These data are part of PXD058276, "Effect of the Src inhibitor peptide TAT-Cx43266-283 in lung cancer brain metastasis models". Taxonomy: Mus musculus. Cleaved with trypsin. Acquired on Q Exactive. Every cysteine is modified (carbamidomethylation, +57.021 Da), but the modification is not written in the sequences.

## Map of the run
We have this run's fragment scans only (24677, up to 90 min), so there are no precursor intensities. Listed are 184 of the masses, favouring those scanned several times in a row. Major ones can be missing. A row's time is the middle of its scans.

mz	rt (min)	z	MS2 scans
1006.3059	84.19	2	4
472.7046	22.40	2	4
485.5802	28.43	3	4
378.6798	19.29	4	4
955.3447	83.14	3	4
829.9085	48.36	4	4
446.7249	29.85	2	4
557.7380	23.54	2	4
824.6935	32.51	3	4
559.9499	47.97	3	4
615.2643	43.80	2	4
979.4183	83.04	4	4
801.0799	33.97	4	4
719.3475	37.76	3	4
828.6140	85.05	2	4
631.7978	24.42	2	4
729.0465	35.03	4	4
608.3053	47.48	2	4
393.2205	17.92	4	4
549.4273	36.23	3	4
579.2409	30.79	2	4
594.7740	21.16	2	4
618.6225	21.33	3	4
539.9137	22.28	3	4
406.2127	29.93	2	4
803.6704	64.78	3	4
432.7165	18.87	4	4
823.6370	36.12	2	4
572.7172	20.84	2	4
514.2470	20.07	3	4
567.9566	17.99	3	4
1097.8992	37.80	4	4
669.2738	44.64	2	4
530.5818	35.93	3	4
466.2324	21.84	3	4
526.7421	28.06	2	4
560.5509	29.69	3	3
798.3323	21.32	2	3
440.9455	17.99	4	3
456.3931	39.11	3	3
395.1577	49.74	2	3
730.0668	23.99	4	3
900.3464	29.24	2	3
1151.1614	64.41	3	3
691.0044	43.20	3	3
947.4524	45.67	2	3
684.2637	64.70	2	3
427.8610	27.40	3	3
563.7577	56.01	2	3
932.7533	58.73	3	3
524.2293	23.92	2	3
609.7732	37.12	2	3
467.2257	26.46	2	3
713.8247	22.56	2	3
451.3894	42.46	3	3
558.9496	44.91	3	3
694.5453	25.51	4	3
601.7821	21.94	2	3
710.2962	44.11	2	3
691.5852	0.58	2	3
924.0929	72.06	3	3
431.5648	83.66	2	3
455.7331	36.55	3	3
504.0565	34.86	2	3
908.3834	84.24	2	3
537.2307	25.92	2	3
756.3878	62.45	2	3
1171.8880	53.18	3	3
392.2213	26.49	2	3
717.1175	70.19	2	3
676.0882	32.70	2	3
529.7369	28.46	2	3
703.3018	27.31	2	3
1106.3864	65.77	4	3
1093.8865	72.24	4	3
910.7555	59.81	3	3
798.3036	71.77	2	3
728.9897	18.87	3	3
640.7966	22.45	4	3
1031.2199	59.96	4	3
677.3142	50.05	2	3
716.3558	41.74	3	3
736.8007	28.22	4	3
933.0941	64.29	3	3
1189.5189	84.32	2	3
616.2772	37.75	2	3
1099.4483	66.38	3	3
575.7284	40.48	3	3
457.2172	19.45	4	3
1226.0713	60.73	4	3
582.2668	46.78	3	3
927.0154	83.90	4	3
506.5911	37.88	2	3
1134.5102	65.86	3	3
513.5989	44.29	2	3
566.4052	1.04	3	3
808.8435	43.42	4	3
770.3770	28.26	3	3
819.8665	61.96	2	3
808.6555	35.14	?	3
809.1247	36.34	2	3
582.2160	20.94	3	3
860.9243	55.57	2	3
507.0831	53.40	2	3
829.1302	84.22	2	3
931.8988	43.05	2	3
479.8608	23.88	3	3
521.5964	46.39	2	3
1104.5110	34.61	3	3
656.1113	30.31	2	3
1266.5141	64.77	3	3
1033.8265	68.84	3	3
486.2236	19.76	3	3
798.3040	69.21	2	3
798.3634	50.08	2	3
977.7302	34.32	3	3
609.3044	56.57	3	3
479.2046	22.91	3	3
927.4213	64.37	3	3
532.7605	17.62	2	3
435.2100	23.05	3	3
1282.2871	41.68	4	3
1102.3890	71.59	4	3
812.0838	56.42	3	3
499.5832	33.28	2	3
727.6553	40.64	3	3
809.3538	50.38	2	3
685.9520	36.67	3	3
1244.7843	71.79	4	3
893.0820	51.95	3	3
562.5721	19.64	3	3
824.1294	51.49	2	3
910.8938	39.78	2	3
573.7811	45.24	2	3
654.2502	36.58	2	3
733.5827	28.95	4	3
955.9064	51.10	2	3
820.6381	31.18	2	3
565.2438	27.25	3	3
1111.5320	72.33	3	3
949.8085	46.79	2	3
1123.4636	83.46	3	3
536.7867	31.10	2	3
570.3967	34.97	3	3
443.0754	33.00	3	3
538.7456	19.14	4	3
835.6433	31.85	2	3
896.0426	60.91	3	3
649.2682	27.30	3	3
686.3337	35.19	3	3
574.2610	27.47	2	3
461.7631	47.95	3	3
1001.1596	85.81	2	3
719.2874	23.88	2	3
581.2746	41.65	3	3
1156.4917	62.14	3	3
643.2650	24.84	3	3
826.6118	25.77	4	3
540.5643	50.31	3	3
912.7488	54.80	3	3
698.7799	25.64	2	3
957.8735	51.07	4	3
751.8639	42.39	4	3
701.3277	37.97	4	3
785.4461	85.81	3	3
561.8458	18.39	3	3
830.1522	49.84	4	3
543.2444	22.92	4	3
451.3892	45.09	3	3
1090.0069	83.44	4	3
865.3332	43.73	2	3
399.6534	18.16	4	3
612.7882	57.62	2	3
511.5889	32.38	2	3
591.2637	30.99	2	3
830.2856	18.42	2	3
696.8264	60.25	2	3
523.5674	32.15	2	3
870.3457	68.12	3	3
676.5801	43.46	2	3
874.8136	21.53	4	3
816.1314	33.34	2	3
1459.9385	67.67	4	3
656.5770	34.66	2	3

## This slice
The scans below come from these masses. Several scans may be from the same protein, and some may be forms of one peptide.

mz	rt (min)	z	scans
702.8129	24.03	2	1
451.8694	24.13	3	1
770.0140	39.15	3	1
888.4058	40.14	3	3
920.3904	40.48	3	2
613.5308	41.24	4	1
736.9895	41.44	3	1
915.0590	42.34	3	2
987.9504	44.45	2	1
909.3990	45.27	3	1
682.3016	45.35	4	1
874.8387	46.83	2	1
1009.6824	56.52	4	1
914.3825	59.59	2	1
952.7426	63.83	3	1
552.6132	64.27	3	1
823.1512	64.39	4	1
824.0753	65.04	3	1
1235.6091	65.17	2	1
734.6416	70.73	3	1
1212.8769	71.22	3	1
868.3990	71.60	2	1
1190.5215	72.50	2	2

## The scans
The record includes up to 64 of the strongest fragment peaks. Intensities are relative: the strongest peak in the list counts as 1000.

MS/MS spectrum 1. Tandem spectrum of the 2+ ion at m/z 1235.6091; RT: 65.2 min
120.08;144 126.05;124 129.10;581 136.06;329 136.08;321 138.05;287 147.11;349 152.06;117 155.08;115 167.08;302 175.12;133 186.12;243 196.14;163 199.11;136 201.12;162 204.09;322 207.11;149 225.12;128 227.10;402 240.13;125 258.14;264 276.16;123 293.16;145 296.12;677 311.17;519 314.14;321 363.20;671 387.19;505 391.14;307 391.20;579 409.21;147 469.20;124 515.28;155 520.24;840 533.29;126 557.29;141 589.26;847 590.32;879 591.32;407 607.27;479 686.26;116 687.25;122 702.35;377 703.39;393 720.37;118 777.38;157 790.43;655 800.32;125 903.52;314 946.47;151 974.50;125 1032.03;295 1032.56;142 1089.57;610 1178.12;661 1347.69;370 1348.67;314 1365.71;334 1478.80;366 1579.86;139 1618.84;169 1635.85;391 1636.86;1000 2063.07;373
Fragment annotation:
  147.11 y1
  276.16 y2
  533.29 y4
  703.39 y6
  790.43 y7
  903.52 y8
  1032.56 y9
  1089.57 y10
  1635.85 y15
  129.10 y1-H2O
  258.14 y2-H2O
  387.19 y3-H2O
  515.28 y4-H2O
  1347.69 y12-NH3
  1618.84 y15-NH3
  974.50 y18-NH3++
  225.12 b2-NH3
  311.17 b3-H3PO4
  391.14 b3-H2O
  296.12 PES-H2O internal
  314.14 PES internal
  120.08 Imm-F
Rank 1: QLS(ph)PESLGTLQFGELSLGKEEK (prob. 95%); or QLSPES(ph)LGTLQFGELSLGKEEK (prob. 5%)
Too few site-determining ions to place the modification firmly.
Protein: Microtubule-associated protein 1A (Map1a, Q9QYR6)

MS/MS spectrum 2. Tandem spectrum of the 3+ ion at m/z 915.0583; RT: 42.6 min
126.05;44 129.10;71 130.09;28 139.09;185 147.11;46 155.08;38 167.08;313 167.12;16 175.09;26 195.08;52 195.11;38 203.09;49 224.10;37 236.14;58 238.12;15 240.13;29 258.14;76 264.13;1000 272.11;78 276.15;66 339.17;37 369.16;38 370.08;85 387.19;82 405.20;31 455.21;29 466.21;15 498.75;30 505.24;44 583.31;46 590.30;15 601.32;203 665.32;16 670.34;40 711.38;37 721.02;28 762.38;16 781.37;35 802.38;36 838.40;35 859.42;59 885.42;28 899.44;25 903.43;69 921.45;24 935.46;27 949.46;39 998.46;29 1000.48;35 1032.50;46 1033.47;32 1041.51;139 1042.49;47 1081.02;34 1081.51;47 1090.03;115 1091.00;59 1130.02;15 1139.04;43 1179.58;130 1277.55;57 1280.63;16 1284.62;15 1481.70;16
Fragment annotation:
  147.11 y1
  276.15 y2
  405.20 y3
  601.32 y5
  1277.55 y10
  998.46 y18++
  203.09 b2
  370.08 b3
  129.10 y1-H2O
  130.09 y1-NH3
  258.14 y2-H2O
  387.19 y3-H2O
  583.31 y5-H2O
  670.34 y6-H3PO4
  935.46 y8-H3PO4
  1179.58 y10-H3PO4
  590.30 y10-H3PO4++
  1280.63 y11-H3PO4
  949.46 y18-H3PO4++
  1033.47 y19-NH3++
  1041.51 y20-H3PO4++
  1090.03 y21-H3PO4++
  1130.02 y21-H2O++
  272.11 b3-H3PO4
  369.16 b4-H3PO4
  466.21 b5-H3PO4
  175.09 a2
  339.17 PPSG internal
  455.21 PVEE internal
Rank 1: MAS(ph)PPPSGPPSAAHTPFHQS(ph)PVEEK (prob. 99%)
Protein: Microtubule-associated protein 1A (Map1a, Q9QYR6)

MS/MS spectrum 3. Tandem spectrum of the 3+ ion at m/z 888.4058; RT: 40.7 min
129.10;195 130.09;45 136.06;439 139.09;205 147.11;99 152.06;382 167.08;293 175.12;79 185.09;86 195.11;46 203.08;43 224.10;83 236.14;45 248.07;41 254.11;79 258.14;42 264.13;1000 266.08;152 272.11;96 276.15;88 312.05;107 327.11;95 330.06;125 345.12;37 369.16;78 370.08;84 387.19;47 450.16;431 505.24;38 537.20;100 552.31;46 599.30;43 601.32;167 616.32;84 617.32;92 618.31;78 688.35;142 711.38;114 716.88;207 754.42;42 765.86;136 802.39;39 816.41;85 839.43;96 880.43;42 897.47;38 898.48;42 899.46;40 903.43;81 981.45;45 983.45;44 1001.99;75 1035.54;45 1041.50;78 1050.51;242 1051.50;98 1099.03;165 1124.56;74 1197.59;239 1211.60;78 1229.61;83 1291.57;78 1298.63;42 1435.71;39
Relative to scan 2, this peptide measures about 79.96 Da lighter. Recurring here: scan 2's b2, b3, y1, y2 and y5. Moved by the same mass: that scan's y10 to 1197.59.
Fragment annotation:
  147.11 y1
  276.15 y2
  601.32 y5
  688.35 y6
  816.41 y7
  1197.59 y10
  599.30 y10++
  1298.63 y11
  1435.71 y12
  1001.99 y19++
  1050.51 y20++
  1099.03 y21++
  203.08 b2
  370.08 b3
  129.10 y1-H2O
  130.09 y1-NH3
  258.14 y2-H2O
  387.19 y3-H2O
  1041.50 y20-H2O++
  272.11 b3-H3PO4
  369.16 b4-H3PO4
Rank 1: MAS(ph)PPPSGPPSAAHTPFHQSPVEEK (prob. 99%)
Protein: Microtubule-associated protein 1A (Map1a, Q9QYR6)

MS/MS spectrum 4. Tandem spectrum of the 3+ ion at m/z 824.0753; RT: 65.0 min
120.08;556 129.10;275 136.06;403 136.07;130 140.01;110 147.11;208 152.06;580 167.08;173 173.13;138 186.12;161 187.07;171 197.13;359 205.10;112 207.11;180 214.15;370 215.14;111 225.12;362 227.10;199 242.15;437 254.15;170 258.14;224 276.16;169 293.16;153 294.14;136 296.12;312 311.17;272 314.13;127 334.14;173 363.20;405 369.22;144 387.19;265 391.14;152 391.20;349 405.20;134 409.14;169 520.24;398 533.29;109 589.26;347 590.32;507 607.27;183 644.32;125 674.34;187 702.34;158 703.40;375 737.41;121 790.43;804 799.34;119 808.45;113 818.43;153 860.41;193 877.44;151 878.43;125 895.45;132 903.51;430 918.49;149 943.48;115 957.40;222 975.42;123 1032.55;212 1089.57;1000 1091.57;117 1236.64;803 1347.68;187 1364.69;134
The same neutral mass as scan 1, in a different charge state and at about the same time. The peaks in common include that scan's y1, y2, y4, y6, y7, y8, y9 and y10.
Fragment annotation:
  147.11 y1
  276.16 y2
  405.20 y3
  533.29 y4
  590.32 y5
  703.40 y6
  790.43 y7
  903.51 y8
  1032.55 y9
  1089.57 y10
  1236.64 y11
  1364.69 y12
  818.43 y15++
  918.49 y17++
  242.15 b2
  409.14 b3
  129.10 y1-H2O
  258.14 y2-H2O
  387.19 y3-H2O
  1347.68 y12-NH3
  674.34 y12-NH3++
  225.12 b2-NH3
  311.17 b3-H3PO4
  391.14 b3-H2O
  895.45 b9-H3PO4
  975.42 b9-H2O
  214.15 a2
  186.12 GK internal
  187.07 GE internal
  197.13 TL-H2O internal
  205.10 FG internal
  215.14 TL internal
  227.10 PE internal
  296.12 PES-H2O internal
  314.13 PES internal
  334.14 FGE internal
  120.08 Imm-F
Rank 1: QLS(ph)PESLGTLQFGELSLGKEEK (prob. 99%)
Protein: Microtubule-associated protein 1A (Map1a, Q9QYR6)

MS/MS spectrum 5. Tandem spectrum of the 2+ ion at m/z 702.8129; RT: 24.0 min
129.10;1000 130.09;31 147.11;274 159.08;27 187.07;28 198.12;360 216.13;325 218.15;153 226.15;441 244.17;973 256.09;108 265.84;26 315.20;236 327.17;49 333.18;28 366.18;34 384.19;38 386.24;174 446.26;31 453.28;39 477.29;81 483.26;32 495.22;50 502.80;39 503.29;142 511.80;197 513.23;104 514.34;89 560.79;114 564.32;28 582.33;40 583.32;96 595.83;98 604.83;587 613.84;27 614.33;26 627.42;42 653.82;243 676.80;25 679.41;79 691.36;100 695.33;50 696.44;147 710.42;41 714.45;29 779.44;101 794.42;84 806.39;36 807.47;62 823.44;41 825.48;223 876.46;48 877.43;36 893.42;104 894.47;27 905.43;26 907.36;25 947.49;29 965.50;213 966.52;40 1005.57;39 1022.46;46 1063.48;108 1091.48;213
Fragment annotation:
  147.11 y1
  244.17 y2
  315.20 y3
  386.24 y4
  514.34 y5
  627.42 y6
  794.42 y7
  187.07 b2
  129.10 y1-H2O
  130.09 y1-NH3
  226.15 y2-H2O
  696.44 y7-H3PO4
  825.48 y8-H3PO4
  477.29 y9-H3PO4++
  560.79 y10-H3PO4++
  256.09 b3-H3PO4
  384.19 b4-H3PO4
  513.23 b5-H3PO4
  1063.48 b10-H3PO4
  159.08 a2
  653.82 precursor-H3PO4++
Rank 1: ADS(ph)KES(ph)LKAAPK (prob. 99%)
Protein: Microtubule-associated protein 1A (Map1a, Q9QYR6)

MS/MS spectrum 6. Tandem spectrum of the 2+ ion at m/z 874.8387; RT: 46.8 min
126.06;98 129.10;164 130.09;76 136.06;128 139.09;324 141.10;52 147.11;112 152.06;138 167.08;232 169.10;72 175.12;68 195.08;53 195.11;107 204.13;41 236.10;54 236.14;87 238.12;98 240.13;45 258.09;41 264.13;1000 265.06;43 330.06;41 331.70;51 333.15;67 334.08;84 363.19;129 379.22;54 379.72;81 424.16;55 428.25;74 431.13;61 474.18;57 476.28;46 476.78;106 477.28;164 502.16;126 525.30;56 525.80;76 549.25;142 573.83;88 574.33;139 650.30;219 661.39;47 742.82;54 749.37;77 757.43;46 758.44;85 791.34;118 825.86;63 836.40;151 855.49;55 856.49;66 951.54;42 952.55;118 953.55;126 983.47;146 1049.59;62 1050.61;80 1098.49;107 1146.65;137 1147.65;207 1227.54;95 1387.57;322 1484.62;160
Fragment annotation:
  147.11 y1
  363.19 y3
  549.25 y5
  650.30 y6
  749.37 y7
  836.40 y8
  983.47 y9
  1098.49 y10
  1227.54 y11
  1387.57 y12
  1484.62 y13
  742.82 y13++
  791.34 y14++
  265.06 b2
  129.10 y1-H2O
  130.09 y1-NH3
  167.08 b2-H3PO4
  264.13 b3-H3PO4
  424.16 b4-H3PO4
  825.86 precursor-H3PO4++
  195.11 PP internal
  258.09 PC internal
Rank 1: S(ph)PPCEDFSVTGESEK (prob. 99%)
Protein: Microtubule-associated protein 1A (Map1a, Q9QYR6)

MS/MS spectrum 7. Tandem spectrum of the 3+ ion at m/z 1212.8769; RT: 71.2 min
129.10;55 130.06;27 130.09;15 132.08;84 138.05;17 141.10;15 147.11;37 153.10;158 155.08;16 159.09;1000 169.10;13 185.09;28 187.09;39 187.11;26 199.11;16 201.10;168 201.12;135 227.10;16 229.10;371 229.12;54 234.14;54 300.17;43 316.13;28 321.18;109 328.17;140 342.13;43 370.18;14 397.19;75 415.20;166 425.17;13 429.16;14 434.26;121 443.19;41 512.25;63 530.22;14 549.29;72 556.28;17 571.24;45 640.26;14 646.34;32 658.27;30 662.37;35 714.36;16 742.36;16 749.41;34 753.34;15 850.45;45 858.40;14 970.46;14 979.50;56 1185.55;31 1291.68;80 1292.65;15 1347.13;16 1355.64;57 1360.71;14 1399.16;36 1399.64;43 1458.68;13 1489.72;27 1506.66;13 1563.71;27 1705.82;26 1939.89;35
Fragment annotation:
  147.11 y1
  234.14 y2
  321.18 y3
  434.26 y4
  549.29 y5
  662.37 y6
  749.41 y7
  850.45 y8
  979.50 y9
  1291.68 y12
  646.34 y12++
  1458.68 y13
  229.12 b2
  415.20 b3
  512.25 b4
  742.36 b6
  1399.64 b12
  129.10 y1-H2O
  130.09 y1-NH3
  1360.71 y13-H3PO4
  1489.72 y14-H3PO4
  1705.82 y16-H3PO4
  1939.89 y18-H3PO4
  970.46 y18-H3PO4++
  1355.64 y25-H3PO4++
  1399.16 y26-H3PO4++
  397.19 b3-H2O
  201.12 a2
  714.36 a6
  169.10 VS-H2O internal
  185.09 SP internal
  187.11 VS internal
  199.11 PE-CO internal
  201.10 PM-CO internal
  227.10 PE internal
  229.10 PM internal
  300.17 LW internal
  328.17 PMV internal
  342.13 PED internal
  429.16 SPED internal
  571.24 PEDTQ internal
  658.27 PEDTQS internal
  159.09 Imm-W
Rank 1: DLWPMVSPEDTQSLSFSEES(ph)PSKETSLDISSK (prob. 95%)
Protein: Microtubule-associated protein 1A (Map1a, Q9QYR6)

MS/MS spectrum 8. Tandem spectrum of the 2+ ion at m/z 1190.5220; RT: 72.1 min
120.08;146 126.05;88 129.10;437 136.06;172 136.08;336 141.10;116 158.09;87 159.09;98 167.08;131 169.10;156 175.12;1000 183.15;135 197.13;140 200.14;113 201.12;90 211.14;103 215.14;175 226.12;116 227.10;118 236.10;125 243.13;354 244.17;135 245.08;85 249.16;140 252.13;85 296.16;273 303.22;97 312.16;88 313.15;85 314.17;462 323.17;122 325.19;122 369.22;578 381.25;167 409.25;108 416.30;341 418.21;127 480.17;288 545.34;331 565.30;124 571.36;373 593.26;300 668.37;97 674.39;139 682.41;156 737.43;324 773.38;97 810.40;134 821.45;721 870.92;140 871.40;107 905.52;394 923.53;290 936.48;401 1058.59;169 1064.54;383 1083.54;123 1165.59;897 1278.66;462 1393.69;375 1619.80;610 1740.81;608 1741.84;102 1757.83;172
Fragment annotation:
  175.12 y1
  303.22 y2
  416.30 y3
  545.34 y4
  674.39 y5
  821.45 y6
  936.48 y7
  1064.54 y8
  1165.59 y9
  1278.66 y10
  1393.69 y11
  1619.80 y13
  810.40 y13++
  243.13 b2
  314.17 b3
  158.09 y1-NH3
  296.16 b3-H2O
  409.25 b4-H2O
  215.14 a2
  227.10 PE internal
  245.08 ED internal
  120.08 Imm-F
Rank 1: ELALS(ph)S(ph)PEDLTQDFEELKR (prob. 99%)
Protein: Microtubule-associated protein 1A (Map1a, Q9QYR6)

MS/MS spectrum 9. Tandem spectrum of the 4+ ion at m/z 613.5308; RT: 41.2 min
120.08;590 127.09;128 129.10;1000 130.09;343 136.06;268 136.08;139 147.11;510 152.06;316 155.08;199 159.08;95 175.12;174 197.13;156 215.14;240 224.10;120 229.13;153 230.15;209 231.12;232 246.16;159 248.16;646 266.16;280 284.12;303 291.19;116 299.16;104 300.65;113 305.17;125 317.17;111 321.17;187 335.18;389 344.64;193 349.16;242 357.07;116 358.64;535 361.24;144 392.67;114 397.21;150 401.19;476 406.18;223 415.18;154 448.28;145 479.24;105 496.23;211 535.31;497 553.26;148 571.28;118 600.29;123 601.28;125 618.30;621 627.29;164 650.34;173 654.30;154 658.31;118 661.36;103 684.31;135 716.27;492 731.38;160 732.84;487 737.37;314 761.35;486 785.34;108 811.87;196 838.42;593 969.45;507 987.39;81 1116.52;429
Fragment annotation:
  147.11 y1
  248.16 y2
  361.24 y3
  448.28 y4
  535.31 y5
  650.34 y6
  737.37 y7
  838.42 y8
  969.45 y9
  1116.52 y10
  627.29 y11++
  684.31 y13++
  732.84 y14++
  761.35 y15++
  811.87 y16++
  266.16 b2
  716.27 b6
  358.64 b6++
  415.18 b7++
  129.10 y1-H2O
  130.09 y1-NH3
  230.15 y2-H2O
  335.18 b3-H3PO4
  618.30 b6-H3PO4
  731.38 b7-H3PO4
  406.18 b7-H2O++
  127.09 PG-CO internal
  155.08 PG internal
  159.08 TG internal
  197.13 IT-H2O internal
  215.14 IT internal
  284.12 PGE internal
  349.16 PGGH internal
  397.21 PGEI internal
  496.23 PGGHF internal
  120.08 Imm-F
Rank 1: KHS(ph)PGEITGPGGHFMTSDSSLTK (prob. 99%)
Protein: Microtubule-associated protein 1A (Map1a, Q9QYR6)

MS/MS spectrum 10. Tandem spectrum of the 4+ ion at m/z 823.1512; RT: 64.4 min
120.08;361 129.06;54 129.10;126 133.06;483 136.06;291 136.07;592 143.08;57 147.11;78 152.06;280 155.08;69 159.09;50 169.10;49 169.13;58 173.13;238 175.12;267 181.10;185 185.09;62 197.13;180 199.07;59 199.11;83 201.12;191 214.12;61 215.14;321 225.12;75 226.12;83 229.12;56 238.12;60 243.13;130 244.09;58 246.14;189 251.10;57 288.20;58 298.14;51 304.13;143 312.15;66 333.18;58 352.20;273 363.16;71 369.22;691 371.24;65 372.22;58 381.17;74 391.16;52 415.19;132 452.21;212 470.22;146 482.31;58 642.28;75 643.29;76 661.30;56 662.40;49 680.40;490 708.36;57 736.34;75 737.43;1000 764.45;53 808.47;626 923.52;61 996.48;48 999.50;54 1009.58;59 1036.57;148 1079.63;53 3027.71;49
Fragment annotation:
  175.12 y1
  369.22 y3
  482.31 y4
  680.40 y6
  737.43 y7
  808.47 y8
  243.13 b2
  352.20 y3-NH3
  662.40 y6-H2O
  225.12 b2-H2O
  312.15 b3-H2O
  470.22 b5-H2O
  215.14 a2
  129.06 AG internal
  155.08 GP internal
  173.13 LS-CO internal
  181.10 TP-H2O internal
  199.11 TP internal
  201.12 LS internal
  226.12 AGP internal
  251.10 SY internal
  120.08 Imm-F
  136.07 Imm-Y
Rank 1: ELSSAVS(ph)PPNLHSDTPTFSYASLAGPTIPPR (prob. 50%); or ELSSAVSPPNLHSDT(ph)PTFSYASLAGPTIPPR (prob. 10%); or ELSS(ph)AVSPPNLHSDTPTFSYASLAGPTIPPR (prob. 5%); or ELSSAVSPPNLHS(ph)DTPTFSYASLAGPTIPPR (prob. 5%); or anything else (prob. 30%)
Too few site-determining ions to place the modification firmly.
Protein: Microtubule-associated protein 1A (Map1a, Q9QYR6), if the peptide is right

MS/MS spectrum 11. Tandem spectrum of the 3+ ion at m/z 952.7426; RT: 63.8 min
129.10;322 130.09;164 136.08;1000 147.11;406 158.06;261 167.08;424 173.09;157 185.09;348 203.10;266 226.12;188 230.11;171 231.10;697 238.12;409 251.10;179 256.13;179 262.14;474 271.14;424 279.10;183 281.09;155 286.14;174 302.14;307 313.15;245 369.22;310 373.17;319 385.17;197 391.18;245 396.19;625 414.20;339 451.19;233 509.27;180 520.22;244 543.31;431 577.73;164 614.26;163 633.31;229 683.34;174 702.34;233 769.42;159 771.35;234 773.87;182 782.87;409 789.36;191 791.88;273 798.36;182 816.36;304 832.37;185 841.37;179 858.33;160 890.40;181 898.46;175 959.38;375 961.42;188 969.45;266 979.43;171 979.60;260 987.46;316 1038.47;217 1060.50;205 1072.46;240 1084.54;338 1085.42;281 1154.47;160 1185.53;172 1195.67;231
Fragment annotation:
  147.11 y1
  262.14 y2
  391.18 y3
  520.22 y4
  633.31 y5
  1085.42 y9
  231.10 b2
  302.14 b3
  816.36 b8
  979.43 b9
  129.10 y1-H2O
  130.09 y1-NH3
  373.17 y3-H2O
  702.34 y6-H3PO4
  789.36 y7-H3PO4
  890.40 y8-H3PO4
  987.46 y9-H3PO4
  1154.47 y10-H3PO4
  577.73 y10-H3PO4++
  385.17 b4-H2O
  683.34 b7-H2O
  798.36 b8-H2O
  961.42 b9-H2O
  1060.50 b10-H2O
  203.10 a2
  167.08 PS-H2O internal
  173.09 AT internal
  185.09 PS internal
  230.11 TQ internal
  238.12 PSA-H2O internal
  251.10 DY-CO internal
  256.13 PSA internal
  279.10 DY internal
  281.09 IS(ph) internal
  286.14 GLD internal
  313.15 PSAG internal
  414.20 QGLD internal
  136.08 Imm-Y
Rank 1: TEATQGLDYVPSAGTIS(ph)PTSS(ph)LEEDK (prob. 75%); or TEATQGLDYVPSAGTIS(ph)PTS(ph)SLEEDK (prob. 20%)
Too few site-determining ions to place the modification firmly.
Protein: Microtubule-associated protein 1A (Map1a, Q9QYR6)

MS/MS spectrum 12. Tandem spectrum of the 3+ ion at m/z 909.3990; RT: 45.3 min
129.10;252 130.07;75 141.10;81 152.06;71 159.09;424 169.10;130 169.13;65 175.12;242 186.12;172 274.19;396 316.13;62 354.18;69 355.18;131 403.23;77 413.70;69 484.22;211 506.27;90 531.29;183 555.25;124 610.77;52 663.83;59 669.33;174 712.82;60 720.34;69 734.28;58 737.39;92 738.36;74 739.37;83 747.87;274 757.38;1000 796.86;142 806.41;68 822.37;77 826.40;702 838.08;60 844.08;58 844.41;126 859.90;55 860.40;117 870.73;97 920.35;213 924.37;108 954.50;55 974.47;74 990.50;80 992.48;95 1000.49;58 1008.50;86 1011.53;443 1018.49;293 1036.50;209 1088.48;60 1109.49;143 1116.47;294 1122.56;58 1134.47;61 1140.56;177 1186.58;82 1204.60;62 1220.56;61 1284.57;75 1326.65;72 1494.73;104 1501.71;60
Fragment annotation:
  175.12 y1
  274.19 y2
  403.23 y3
  531.29 y4
  757.38 y6
  924.37 y7
  1109.49 y9
  555.25 y9++
  712.82 y11++
  796.86 y13++
  1134.47 b10
  739.37 y6-H2O
  826.40 y7-H3PO4
  413.70 y7-H3PO4++
  954.50 y8-H3PO4
  1011.53 y9-H3PO4
  1140.56 y10-H3PO4
  610.77 y10-H2O++
  663.83 y11-H3PO4++
  1494.73 y13-H3PO4
  747.87 y13-H3PO4++
  734.28 b6-H2O
  920.35 b8-H2O
  1036.50 b10-H3PO4
  1116.47 b10-H2O
  1204.60 b12-H3PO4
  1284.57 b12-H2O
  141.10 PA-CO internal
  169.10 PA internal
  186.12 GK internal
  316.13 WE internal
  355.18 PAW internal
  484.22 PAWE internal
  669.33 PAWEGK internal
  159.09 Imm-W
Rank 1: ETS(ph)PTRGEPVPAWEGKS(ph)PEQEVR (prob. 75%); or ET(ph)SPTRGEPVPAWEGKS(ph)PEQEVR (prob. 15%); or ETSPT(ph)RGEPVPAWEGKS(ph)PEQEVR (prob. 5%)
Too few site-determining ions to place the modification firmly.
Protein: Microtubule-associated protein 1A (Map1a, Q9QYR6)

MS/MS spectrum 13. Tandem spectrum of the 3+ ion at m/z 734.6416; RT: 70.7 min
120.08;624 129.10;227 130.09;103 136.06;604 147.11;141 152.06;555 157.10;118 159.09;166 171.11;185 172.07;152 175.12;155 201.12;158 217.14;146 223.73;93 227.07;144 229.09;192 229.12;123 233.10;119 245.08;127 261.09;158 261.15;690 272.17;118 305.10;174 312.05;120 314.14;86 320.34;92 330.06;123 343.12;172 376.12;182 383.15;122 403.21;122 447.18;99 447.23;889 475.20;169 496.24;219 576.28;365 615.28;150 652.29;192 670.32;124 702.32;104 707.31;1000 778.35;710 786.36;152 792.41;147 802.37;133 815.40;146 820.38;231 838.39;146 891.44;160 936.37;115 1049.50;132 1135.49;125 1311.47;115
Fragment annotation:
  147.11 y1
  261.15 y3
  447.23 y4
  576.28 y5
  707.31 y6
  778.35 y7
  891.44 y8
  936.37 b9
  1311.47 b12
  129.10 y1-H2O
  130.09 y1-NH3
  383.15 b4-H3PO4
  496.24 b5-H3PO4
  838.39 b9-H3PO4
  201.12 SL internal
  227.07 ED-H2O internal
  229.12 DL internal
  233.10 ME-CO internal
  245.08 ED internal
  261.09 ME internal
  376.12 MED internal
  159.09 Imm-W
Rank 1: S(ph)PESLSSPAMEDLAMEWGGK (prob. 60%); or SPESLSS(ph)PAMEDLAMEWGGK (prob. 25%); or SPES(ph)LSSPAMEDLAMEWGGK (prob. 10%)
Too few site-determining ions to place the modification firmly.
Protein: Microtubule-associated protein 1A (Map1a, Q9QYR6)

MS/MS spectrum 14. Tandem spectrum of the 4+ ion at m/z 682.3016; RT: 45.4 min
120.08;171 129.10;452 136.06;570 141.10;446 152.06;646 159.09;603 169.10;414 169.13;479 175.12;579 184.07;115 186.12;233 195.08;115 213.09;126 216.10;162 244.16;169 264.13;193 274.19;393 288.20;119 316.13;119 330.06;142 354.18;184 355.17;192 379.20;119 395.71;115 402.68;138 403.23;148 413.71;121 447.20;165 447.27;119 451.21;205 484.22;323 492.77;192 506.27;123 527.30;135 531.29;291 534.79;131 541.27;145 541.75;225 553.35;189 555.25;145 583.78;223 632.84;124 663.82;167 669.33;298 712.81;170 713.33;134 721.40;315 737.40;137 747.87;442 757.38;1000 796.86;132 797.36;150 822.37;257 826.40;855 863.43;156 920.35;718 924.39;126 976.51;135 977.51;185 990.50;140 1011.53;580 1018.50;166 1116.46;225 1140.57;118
Fragment annotation:
  175.12 y1
  274.19 y2
  403.23 y3
  531.29 y4
  757.38 y6
  379.20 y6++
  924.39 y7
  555.25 y9++
  712.81 y11++
  796.86 y13++
  826.40 y7-H3PO4
  413.71 y7-H3PO4++
  1011.53 y9-H3PO4
  506.27 y9-H3PO4++
  1140.57 y10-H3PO4
  663.82 y11-H3PO4++
  747.87 y13-H3PO4++
  213.09 b2-H2O
  920.35 b8-H2O
  1116.46 b10-H2O
  141.10 PA-CO internal
  169.10 PA internal
  186.12 GK internal
  316.13 WE internal
  355.17 PAW internal
  484.22 PAWE internal
  541.27 PTRGE internal
  669.33 PAWEGK internal
  159.09 Imm-W
  797.36 y13++ isotope
Rank 1: ETS(ph)PTRGEPVPAWEGKS(ph)PEQEVR (prob. 65%); or ET(ph)SPTRGEPVPAWEGKS(ph)PEQEVR (prob. 15%); or ETSPT(ph)RGEPVPAWEGKS(ph)PEQEVR (prob. 10%)
Too few site-determining ions to place the modification firmly.
Protein: Microtubule-associated protein 1A (Map1a, Q9QYR6)

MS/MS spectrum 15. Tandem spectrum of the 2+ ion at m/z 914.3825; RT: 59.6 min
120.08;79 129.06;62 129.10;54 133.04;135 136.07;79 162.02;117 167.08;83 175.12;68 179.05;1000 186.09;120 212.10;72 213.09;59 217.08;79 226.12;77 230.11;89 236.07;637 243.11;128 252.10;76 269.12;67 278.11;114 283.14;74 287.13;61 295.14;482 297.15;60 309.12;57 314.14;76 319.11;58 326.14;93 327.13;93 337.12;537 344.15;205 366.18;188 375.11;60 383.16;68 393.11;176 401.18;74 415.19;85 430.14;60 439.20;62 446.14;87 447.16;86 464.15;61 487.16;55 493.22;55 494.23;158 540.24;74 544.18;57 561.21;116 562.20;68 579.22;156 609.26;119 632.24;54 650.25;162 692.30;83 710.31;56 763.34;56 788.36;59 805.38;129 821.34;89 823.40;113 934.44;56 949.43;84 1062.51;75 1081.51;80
Fragment annotation:
  179.05 y1
  236.07 y2
  337.12 y3
  579.22 y6
  650.25 y7
  763.34 y8
  393.11 b3
  464.15 b4
  319.11 y3-H2O
  447.16 y4-H2O
  561.21 y6-H2O
  632.24 y7-H2O
  167.08 b2-H3PO4
  295.14 b3-H3PO4
  375.11 b3-H2O
  366.18 b4-H3PO4
  446.14 b4-H2O
  494.23 b5-H3PO4
  609.26 b6-H3PO4
  710.31 b7-H3PO4
  823.40 b8-H3PO4
  129.06 AG internal
  186.09 GQ internal
  212.10 QT-H2O internal
  217.08 DT internal
  226.12 PQ internal
  230.11 QT internal
  243.11 GGQ internal
  269.12 GQT-H2O internal
  287.13 GQT internal
  297.15 PQA internal
  314.14 AGGQ internal
  344.15 GGQT internal
  540.24 PQAQD internal
  133.04 Imm-C(cam)
Rank 1: S(ph)PQAQDTLGSLAGGQTGC (prob. 99%)
Protein: Microtubule-associated protein 1A (Map1a, Q9QYR6)

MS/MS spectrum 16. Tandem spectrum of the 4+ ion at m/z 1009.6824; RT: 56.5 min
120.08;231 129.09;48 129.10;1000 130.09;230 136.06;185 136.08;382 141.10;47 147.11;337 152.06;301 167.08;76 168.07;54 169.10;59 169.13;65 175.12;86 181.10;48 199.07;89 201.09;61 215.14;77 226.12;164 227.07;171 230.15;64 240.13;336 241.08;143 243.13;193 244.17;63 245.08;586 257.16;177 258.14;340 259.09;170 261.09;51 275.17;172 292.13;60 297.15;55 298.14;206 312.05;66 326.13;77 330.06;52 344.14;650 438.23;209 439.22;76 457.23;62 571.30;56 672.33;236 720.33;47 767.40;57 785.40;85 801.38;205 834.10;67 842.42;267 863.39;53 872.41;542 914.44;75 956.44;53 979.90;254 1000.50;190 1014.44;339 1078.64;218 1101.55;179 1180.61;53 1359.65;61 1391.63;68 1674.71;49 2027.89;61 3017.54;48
Fragment annotation:
  147.11 y1
  275.17 y2
  438.23 y3
  672.33 y5
  801.38 y6
  872.41 y7
  1000.50 y8
  1101.55 y9
  1359.65 y11
  245.08 b2
  344.14 b3
  457.23 b4
  785.40 b7
  914.44 b8
  129.10 y1-H2O
  130.09 y1-NH3
  257.16 y2-H2O
  258.14 y2-NH3
  1014.44 y17-H3PO4++
  227.07 b2-H2O
  326.13 b3-H2O
  439.22 b4-H2O
  767.40 b7-H2O
  201.09 AE internal
  215.14 IE-CO internal
  230.15 TK internal
  241.08 EE-H2O internal
  243.13 IE internal
  259.09 EE internal
  261.09 EM internal
  292.13 YQ internal
  120.08 Imm-F
  136.08 Imm-Y
Rank 1: EDVIEKAELEEMEEVHPS(ph)DEEEEETKAESFYQK (prob. 99%)
Protein: Microtubule-associated protein 1A (Map1a, Q9QYR6)

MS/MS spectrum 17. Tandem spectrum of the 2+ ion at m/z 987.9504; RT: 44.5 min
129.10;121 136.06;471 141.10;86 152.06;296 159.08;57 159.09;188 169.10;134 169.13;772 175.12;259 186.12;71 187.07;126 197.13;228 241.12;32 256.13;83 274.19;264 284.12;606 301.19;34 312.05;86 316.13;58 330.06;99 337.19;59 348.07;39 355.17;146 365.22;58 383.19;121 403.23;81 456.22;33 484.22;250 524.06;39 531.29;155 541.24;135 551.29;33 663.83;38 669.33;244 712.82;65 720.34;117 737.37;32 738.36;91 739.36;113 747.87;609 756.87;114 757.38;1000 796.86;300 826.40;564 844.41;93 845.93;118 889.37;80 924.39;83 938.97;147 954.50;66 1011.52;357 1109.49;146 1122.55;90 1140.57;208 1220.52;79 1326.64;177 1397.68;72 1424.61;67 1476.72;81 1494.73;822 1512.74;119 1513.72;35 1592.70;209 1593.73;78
Fragment annotation:
  175.12 y1
  274.19 y2
  403.23 y3
  531.29 y4
  757.38 y6
  924.39 y7
  1109.49 y9
  1424.61 y11
  712.82 y11++
  1592.70 y13
  796.86 y13++
  187.07 b2
  284.12 b3
  383.19 b4
  551.29 b6
  737.37 b7
  739.36 y6-H2O
  826.40 y7-H3PO4
  954.50 y8-H3PO4
  1011.52 y9-H3PO4
  1140.57 y10-H3PO4
  1220.52 y10-H2O
  1326.64 y11-H3PO4
  663.83 y11-H3PO4++
  1397.68 y12-H3PO4
  1494.73 y13-H3PO4
  747.87 y13-H3PO4++
  845.93 y15-H3PO4++
  159.08 a2
  256.13 a3
  938.97 precursor-H3PO4++
  141.10 PA-CO internal
  169.10 PA internal
  169.13 PV-CO internal
  186.12 GK internal
  197.13 PV internal
  316.13 WE internal
  365.22 PVPA internal
  484.22 PAWE internal
  541.24 PAWEG internal
  669.33 PAWEGK internal
  159.09 Imm-W
Rank 1: GEPVPAWEGKS(ph)PEQEVR (prob. 99%)
Protein: Microtubule-associated protein 1A (Map1a, Q9QYR6)

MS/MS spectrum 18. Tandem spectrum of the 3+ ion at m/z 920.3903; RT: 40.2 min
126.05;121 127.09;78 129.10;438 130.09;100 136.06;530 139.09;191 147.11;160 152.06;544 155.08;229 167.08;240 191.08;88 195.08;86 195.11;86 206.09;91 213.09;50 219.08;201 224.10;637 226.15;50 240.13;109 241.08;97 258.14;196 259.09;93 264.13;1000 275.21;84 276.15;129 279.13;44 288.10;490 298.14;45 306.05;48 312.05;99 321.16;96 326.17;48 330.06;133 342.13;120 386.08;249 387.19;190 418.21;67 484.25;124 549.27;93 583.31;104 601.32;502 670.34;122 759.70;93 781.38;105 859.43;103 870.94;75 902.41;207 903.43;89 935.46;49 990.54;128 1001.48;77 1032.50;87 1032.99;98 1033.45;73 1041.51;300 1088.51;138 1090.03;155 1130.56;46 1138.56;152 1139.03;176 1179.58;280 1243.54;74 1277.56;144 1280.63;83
Against scan 2, the neutral mass is about 16.00 Da heavier. Recurring here: scan 2's y1, y2, y5 and y10. Moved by the same mass: scan 2's b2 to 219.08, b3 to 386.08.
Fragment annotation:
  147.11 y1
  276.15 y2
  601.32 y5
  1277.56 y10
  1139.03 y21++
  219.08 b2
  386.08 b3
  129.10 y1-H2O
  130.09 y1-NH3
  258.14 y2-H2O
  387.19 y3-H2O
  583.31 y5-H2O
  670.34 y6-H3PO4
  935.46 y8-H3PO4
  1179.58 y10-H3PO4
  1280.63 y11-H3PO4
  1041.51 y20-H3PO4++
  1090.03 y21-H3PO4++
  1138.56 y22-H3PO4++
  155.08 b2-CH4SO
  288.10 b3-H3PO4
  191.08 a2
  326.17 PVE internal
Rank 1: M(ox)AS(ph)PPPSGPPSAAHTPFHQS(ph)PVEEK (prob. 90%)
Protein: Microtubule-associated protein 1A (Map1a, Q9QYR6)

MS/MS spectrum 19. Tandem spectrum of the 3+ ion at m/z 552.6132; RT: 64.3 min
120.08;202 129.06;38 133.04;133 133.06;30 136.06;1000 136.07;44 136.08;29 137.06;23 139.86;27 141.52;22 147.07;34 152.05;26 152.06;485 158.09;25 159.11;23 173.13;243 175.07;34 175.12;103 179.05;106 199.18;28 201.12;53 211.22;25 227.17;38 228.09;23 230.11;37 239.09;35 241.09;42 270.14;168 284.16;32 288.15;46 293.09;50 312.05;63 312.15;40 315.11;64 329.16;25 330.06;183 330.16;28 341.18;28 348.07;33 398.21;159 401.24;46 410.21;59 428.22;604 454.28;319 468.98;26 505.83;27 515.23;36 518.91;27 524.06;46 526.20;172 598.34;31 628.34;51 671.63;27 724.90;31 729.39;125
Fragment annotation:
  175.12 y1
  526.20 y4
  175.07 b2
  288.15 b3
  401.24 b4
  158.09 y1-NH3
  428.22 y4-H3PO4
  628.34 y6-H3PO4
  729.39 y7-H3PO4
  270.14 b3-H2O
  147.07 a2
  312.15 LDT-H2O internal
  330.16 LDT internal
Rank 1: SSLLLDTVTSIPS(ph)SR (prob. 50%); or SSLLLDTVTSIPSS(ph)R (prob. 45%)
Too few site-determining ions to place the modification firmly.
Protein: Microtubule-associated protein 1A (Map1a, Q9QYR6)

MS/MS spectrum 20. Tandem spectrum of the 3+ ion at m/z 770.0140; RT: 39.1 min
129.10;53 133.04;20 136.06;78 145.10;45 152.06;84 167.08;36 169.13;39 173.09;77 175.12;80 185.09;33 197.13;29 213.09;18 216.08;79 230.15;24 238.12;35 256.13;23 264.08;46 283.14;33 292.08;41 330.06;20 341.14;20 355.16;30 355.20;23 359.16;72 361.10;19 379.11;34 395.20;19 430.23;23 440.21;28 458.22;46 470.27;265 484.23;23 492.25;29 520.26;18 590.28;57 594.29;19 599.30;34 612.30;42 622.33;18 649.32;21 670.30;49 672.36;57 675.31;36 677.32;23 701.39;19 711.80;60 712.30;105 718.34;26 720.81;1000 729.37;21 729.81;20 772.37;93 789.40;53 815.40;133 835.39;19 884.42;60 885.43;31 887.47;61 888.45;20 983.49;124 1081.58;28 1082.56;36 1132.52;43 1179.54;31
Fragment annotation:
  175.12 y1
  470.27 y4
  484.23 y8++
  1179.54 y10
  590.28 y10++
  197.13 b2
  355.20 b4
  835.39 b9-H3PO4
  169.13 a2
Rank 1: VPSAPGQES(ph)PVPDTKST(ph)PPTR (prob. 35%); or VPSAPGQES(ph)PVPDTKS(ph)TPPTR (prob. 25%); or VPSAPGQES(ph)PVPDT(ph)KSTPPTR (prob. 10%); or VPS(ph)APGQESPVPDTKST(ph)PPTR (prob. 10%); or anything else (prob. 20%)
Too few site-determining ions to place the modification firmly.
Protein: Microtubule-associated protein 1A (Map1a, Q9QYR6), if the peptide is right

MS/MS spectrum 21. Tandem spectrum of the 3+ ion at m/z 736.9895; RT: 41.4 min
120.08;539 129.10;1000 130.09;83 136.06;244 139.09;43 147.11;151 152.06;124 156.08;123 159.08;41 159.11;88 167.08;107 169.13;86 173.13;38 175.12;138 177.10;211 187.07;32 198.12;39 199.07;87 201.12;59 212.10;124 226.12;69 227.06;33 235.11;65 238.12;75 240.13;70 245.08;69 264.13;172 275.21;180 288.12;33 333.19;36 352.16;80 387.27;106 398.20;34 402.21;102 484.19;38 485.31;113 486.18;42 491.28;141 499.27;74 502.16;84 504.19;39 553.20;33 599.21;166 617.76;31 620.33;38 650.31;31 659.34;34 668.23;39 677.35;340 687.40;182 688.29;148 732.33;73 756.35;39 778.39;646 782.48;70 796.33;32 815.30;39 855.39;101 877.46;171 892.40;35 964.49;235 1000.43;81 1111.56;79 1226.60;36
Fragment annotation:
  147.11 y1
  275.21 y2
  491.28 y4
  620.33 y5
  677.35 y6
  778.39 y7
  877.46 y8
  964.49 y9
  1111.56 y10
  1226.60 y11
  855.39 y15++
  333.19 b3
  129.10 y1-H2O
  130.09 y1-NH3
  659.34 y6-H2O
  402.21 b4-H3PO4
  499.27 b5-H3PO4
  756.35 b7-H3PO4
  617.76 b11-H3PO4++
  177.10 a2
  159.08 TG internal
  173.13 VT-CO internal
  187.07 GE internal
  201.12 VT internal
  227.06 ED-H2O internal
  235.11 FS internal
  245.08 ED internal
  288.12 TGE internal
  502.16 PCED internal
  599.21 PPCED internal
  120.08 Imm-F
Rank 1: GFKS(ph)PPCEDFSVTGESEKK (prob. 99%)
Protein: Microtubule-associated protein 1A (Map1a, Q9QYR6)

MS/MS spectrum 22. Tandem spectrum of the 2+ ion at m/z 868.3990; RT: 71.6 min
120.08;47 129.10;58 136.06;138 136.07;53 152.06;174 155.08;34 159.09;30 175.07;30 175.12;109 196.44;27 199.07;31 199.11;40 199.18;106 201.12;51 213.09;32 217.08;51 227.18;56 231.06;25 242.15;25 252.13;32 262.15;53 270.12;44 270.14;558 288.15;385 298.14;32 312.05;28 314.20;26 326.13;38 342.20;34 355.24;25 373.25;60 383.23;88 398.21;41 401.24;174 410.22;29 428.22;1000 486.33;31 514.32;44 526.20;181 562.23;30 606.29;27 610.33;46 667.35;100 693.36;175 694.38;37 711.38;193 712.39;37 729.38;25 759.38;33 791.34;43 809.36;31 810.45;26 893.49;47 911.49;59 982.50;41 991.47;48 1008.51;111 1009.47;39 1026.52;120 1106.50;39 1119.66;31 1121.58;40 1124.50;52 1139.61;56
Fragment annotation:
  175.12 y1
  262.15 y2
  526.20 y4
  175.07 b2
  288.15 b3
  401.24 b4
  514.32 b5
  428.22 y4-H3PO4
  729.38 y7-H3PO4
  809.36 y7-H2O
  1009.47 y9-H3PO4
  1124.50 y10-H3PO4
  270.14 b3-H2O
  383.23 b4-H2O
  712.39 b7-H3PO4
  373.25 a4
  199.18 LL-CO internal
  201.12 SL internal
  227.18 LL internal
  314.20 SLL internal
  342.20 LLD internal
Rank 1: SSLLLDT(ph)VTSIPS(ph)SR (prob. 75%); or SSLLLDTVT(ph)SIPS(ph)SR (prob. 10%); or SSLLLDT(ph)VTSIPSS(ph)R (prob. 10%)
Too few site-determining ions to place the modification firmly.
Protein: Microtubule-associated protein 1A (Map1a, Q9QYR6)

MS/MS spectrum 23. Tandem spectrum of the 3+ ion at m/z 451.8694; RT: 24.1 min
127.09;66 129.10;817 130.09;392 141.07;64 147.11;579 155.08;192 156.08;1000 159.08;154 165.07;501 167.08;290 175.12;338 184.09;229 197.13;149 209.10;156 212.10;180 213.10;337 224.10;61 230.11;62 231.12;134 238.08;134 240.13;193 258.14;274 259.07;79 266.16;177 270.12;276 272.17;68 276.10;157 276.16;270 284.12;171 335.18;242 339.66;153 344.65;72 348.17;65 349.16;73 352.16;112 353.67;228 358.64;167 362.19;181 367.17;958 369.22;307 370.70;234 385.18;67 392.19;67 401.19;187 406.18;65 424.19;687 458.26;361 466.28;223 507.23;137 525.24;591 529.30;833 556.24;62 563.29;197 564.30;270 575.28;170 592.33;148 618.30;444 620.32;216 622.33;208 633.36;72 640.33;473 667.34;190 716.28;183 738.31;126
Against scan 9, this peptide measures about 1097.51 Da lighter. Recurring here: that scan's b2, b6 and b6++. Shifted by that mass, divided by the ion's charge: that scan's y14++ to 184.09 (y4++ here).
Fragment annotation:
  156.08 y1
  213.10 y2
  270.12 y3
  367.17 y4
  184.09 y4++
  424.19 y5
  525.24 y6
  266.16 b2
  716.28 b6
  358.64 b6++
  349.16 y4-H2O
  507.23 y6-H2O
  335.18 b3-H3PO4
  618.30 b6-H3PO4
  406.18 b7-H2O++
  212.10 GPG internal
  284.12 PGE internal
Rank 1: KHS(ph)PGEITGPGGH (prob. 99%)
Protein: Microtubule-associated protein 1A (Map1a, Q9QYR6)

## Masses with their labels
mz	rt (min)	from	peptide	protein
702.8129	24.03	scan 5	ADS(ph)KES(ph)LKAAPK	Map1a
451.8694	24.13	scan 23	KHS(ph)PGEITGPGGH	Map1a
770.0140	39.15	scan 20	VPSAPGQES(ph)PVPDTKST(ph)PPTR (only a guess)	Map1a, if the peptide is right
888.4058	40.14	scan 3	MAS(ph)PPPSGPPSAAHTPFHQSPVEEK	Map1a
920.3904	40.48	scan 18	M(ox)AS(ph)PPPSGPPSAAHTPFHQS(ph)PVEEK	Map1a
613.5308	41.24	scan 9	KHS(ph)PGEITGPGGHFMTSDSSLTK	Map1a
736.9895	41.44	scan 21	GFKS(ph)PPCEDFSVTGESEKK	Map1a
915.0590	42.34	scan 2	MAS(ph)PPPSGPPSAAHTPFHQS(ph)PVEEK	Map1a
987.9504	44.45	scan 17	GEPVPAWEGKS(ph)PEQEVR	Map1a
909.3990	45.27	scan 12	ETS(ph)PTRGEPVPAWEGKS(ph)PEQEVR (site uncertain)	Map1a
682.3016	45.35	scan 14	ETS(ph)PTRGEPVPAWEGKS(ph)PEQEVR (site uncertain)	Map1a
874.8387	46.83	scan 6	S(ph)PPCEDFSVTGESEK	Map1a
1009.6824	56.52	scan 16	EDVIEKAELEEMEEVHPS(ph)DEEEEETKAESFYQK	Map1a
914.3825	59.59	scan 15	S(ph)PQAQDTLGSLAGGQTGC	Map1a
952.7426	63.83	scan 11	TEATQGLDYVPSAGTIS(ph)PTSS(ph)LEEDK (site uncertain)	Map1a
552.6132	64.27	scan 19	SSLLLDTVTSIPS(ph)SR (site uncertain)	Map1a
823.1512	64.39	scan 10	ELSSAVS(ph)PPNLHSDTPTFSYASLAGPTIPPR (uncertain)	Map1a, if the peptide is right
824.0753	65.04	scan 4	QLS(ph)PESLGTLQFGELSLGKEEK	Map1a
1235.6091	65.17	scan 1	QLS(ph)PESLGTLQFGELSLGKEEK (site uncertain)	Map1a
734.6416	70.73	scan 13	S(ph)PESLSSPAMEDLAMEWGGK (site uncertain)	Map1a
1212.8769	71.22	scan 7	DLWPMVSPEDTQSLSFSEES(ph)PSKETSLDISSK	Map1a
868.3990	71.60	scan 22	SSLLLDT(ph)VTSIPS(ph)SR (site uncertain)	Map1a
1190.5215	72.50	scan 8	ELALS(ph)S(ph)PEDLTQDFEELKR	Map1a

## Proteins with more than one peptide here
- Scans 1, 2, 3, 4, 5, 6, 7, 8, 9, 11, 12, 13, 14, 15, 16, 17, 18, 19, 21, 22 and 23: 16 peptides of Microtubule-associated protein 1A (Map1a, Q9QYR6). These scans cover residues 317-328, 522-540, 650-682, 864-923, 989-1013, 1062-1079, 1171-1224, 1287-1329 and 1632-1654 of its 2776 residues. Scans 10 and 20 may belong here too.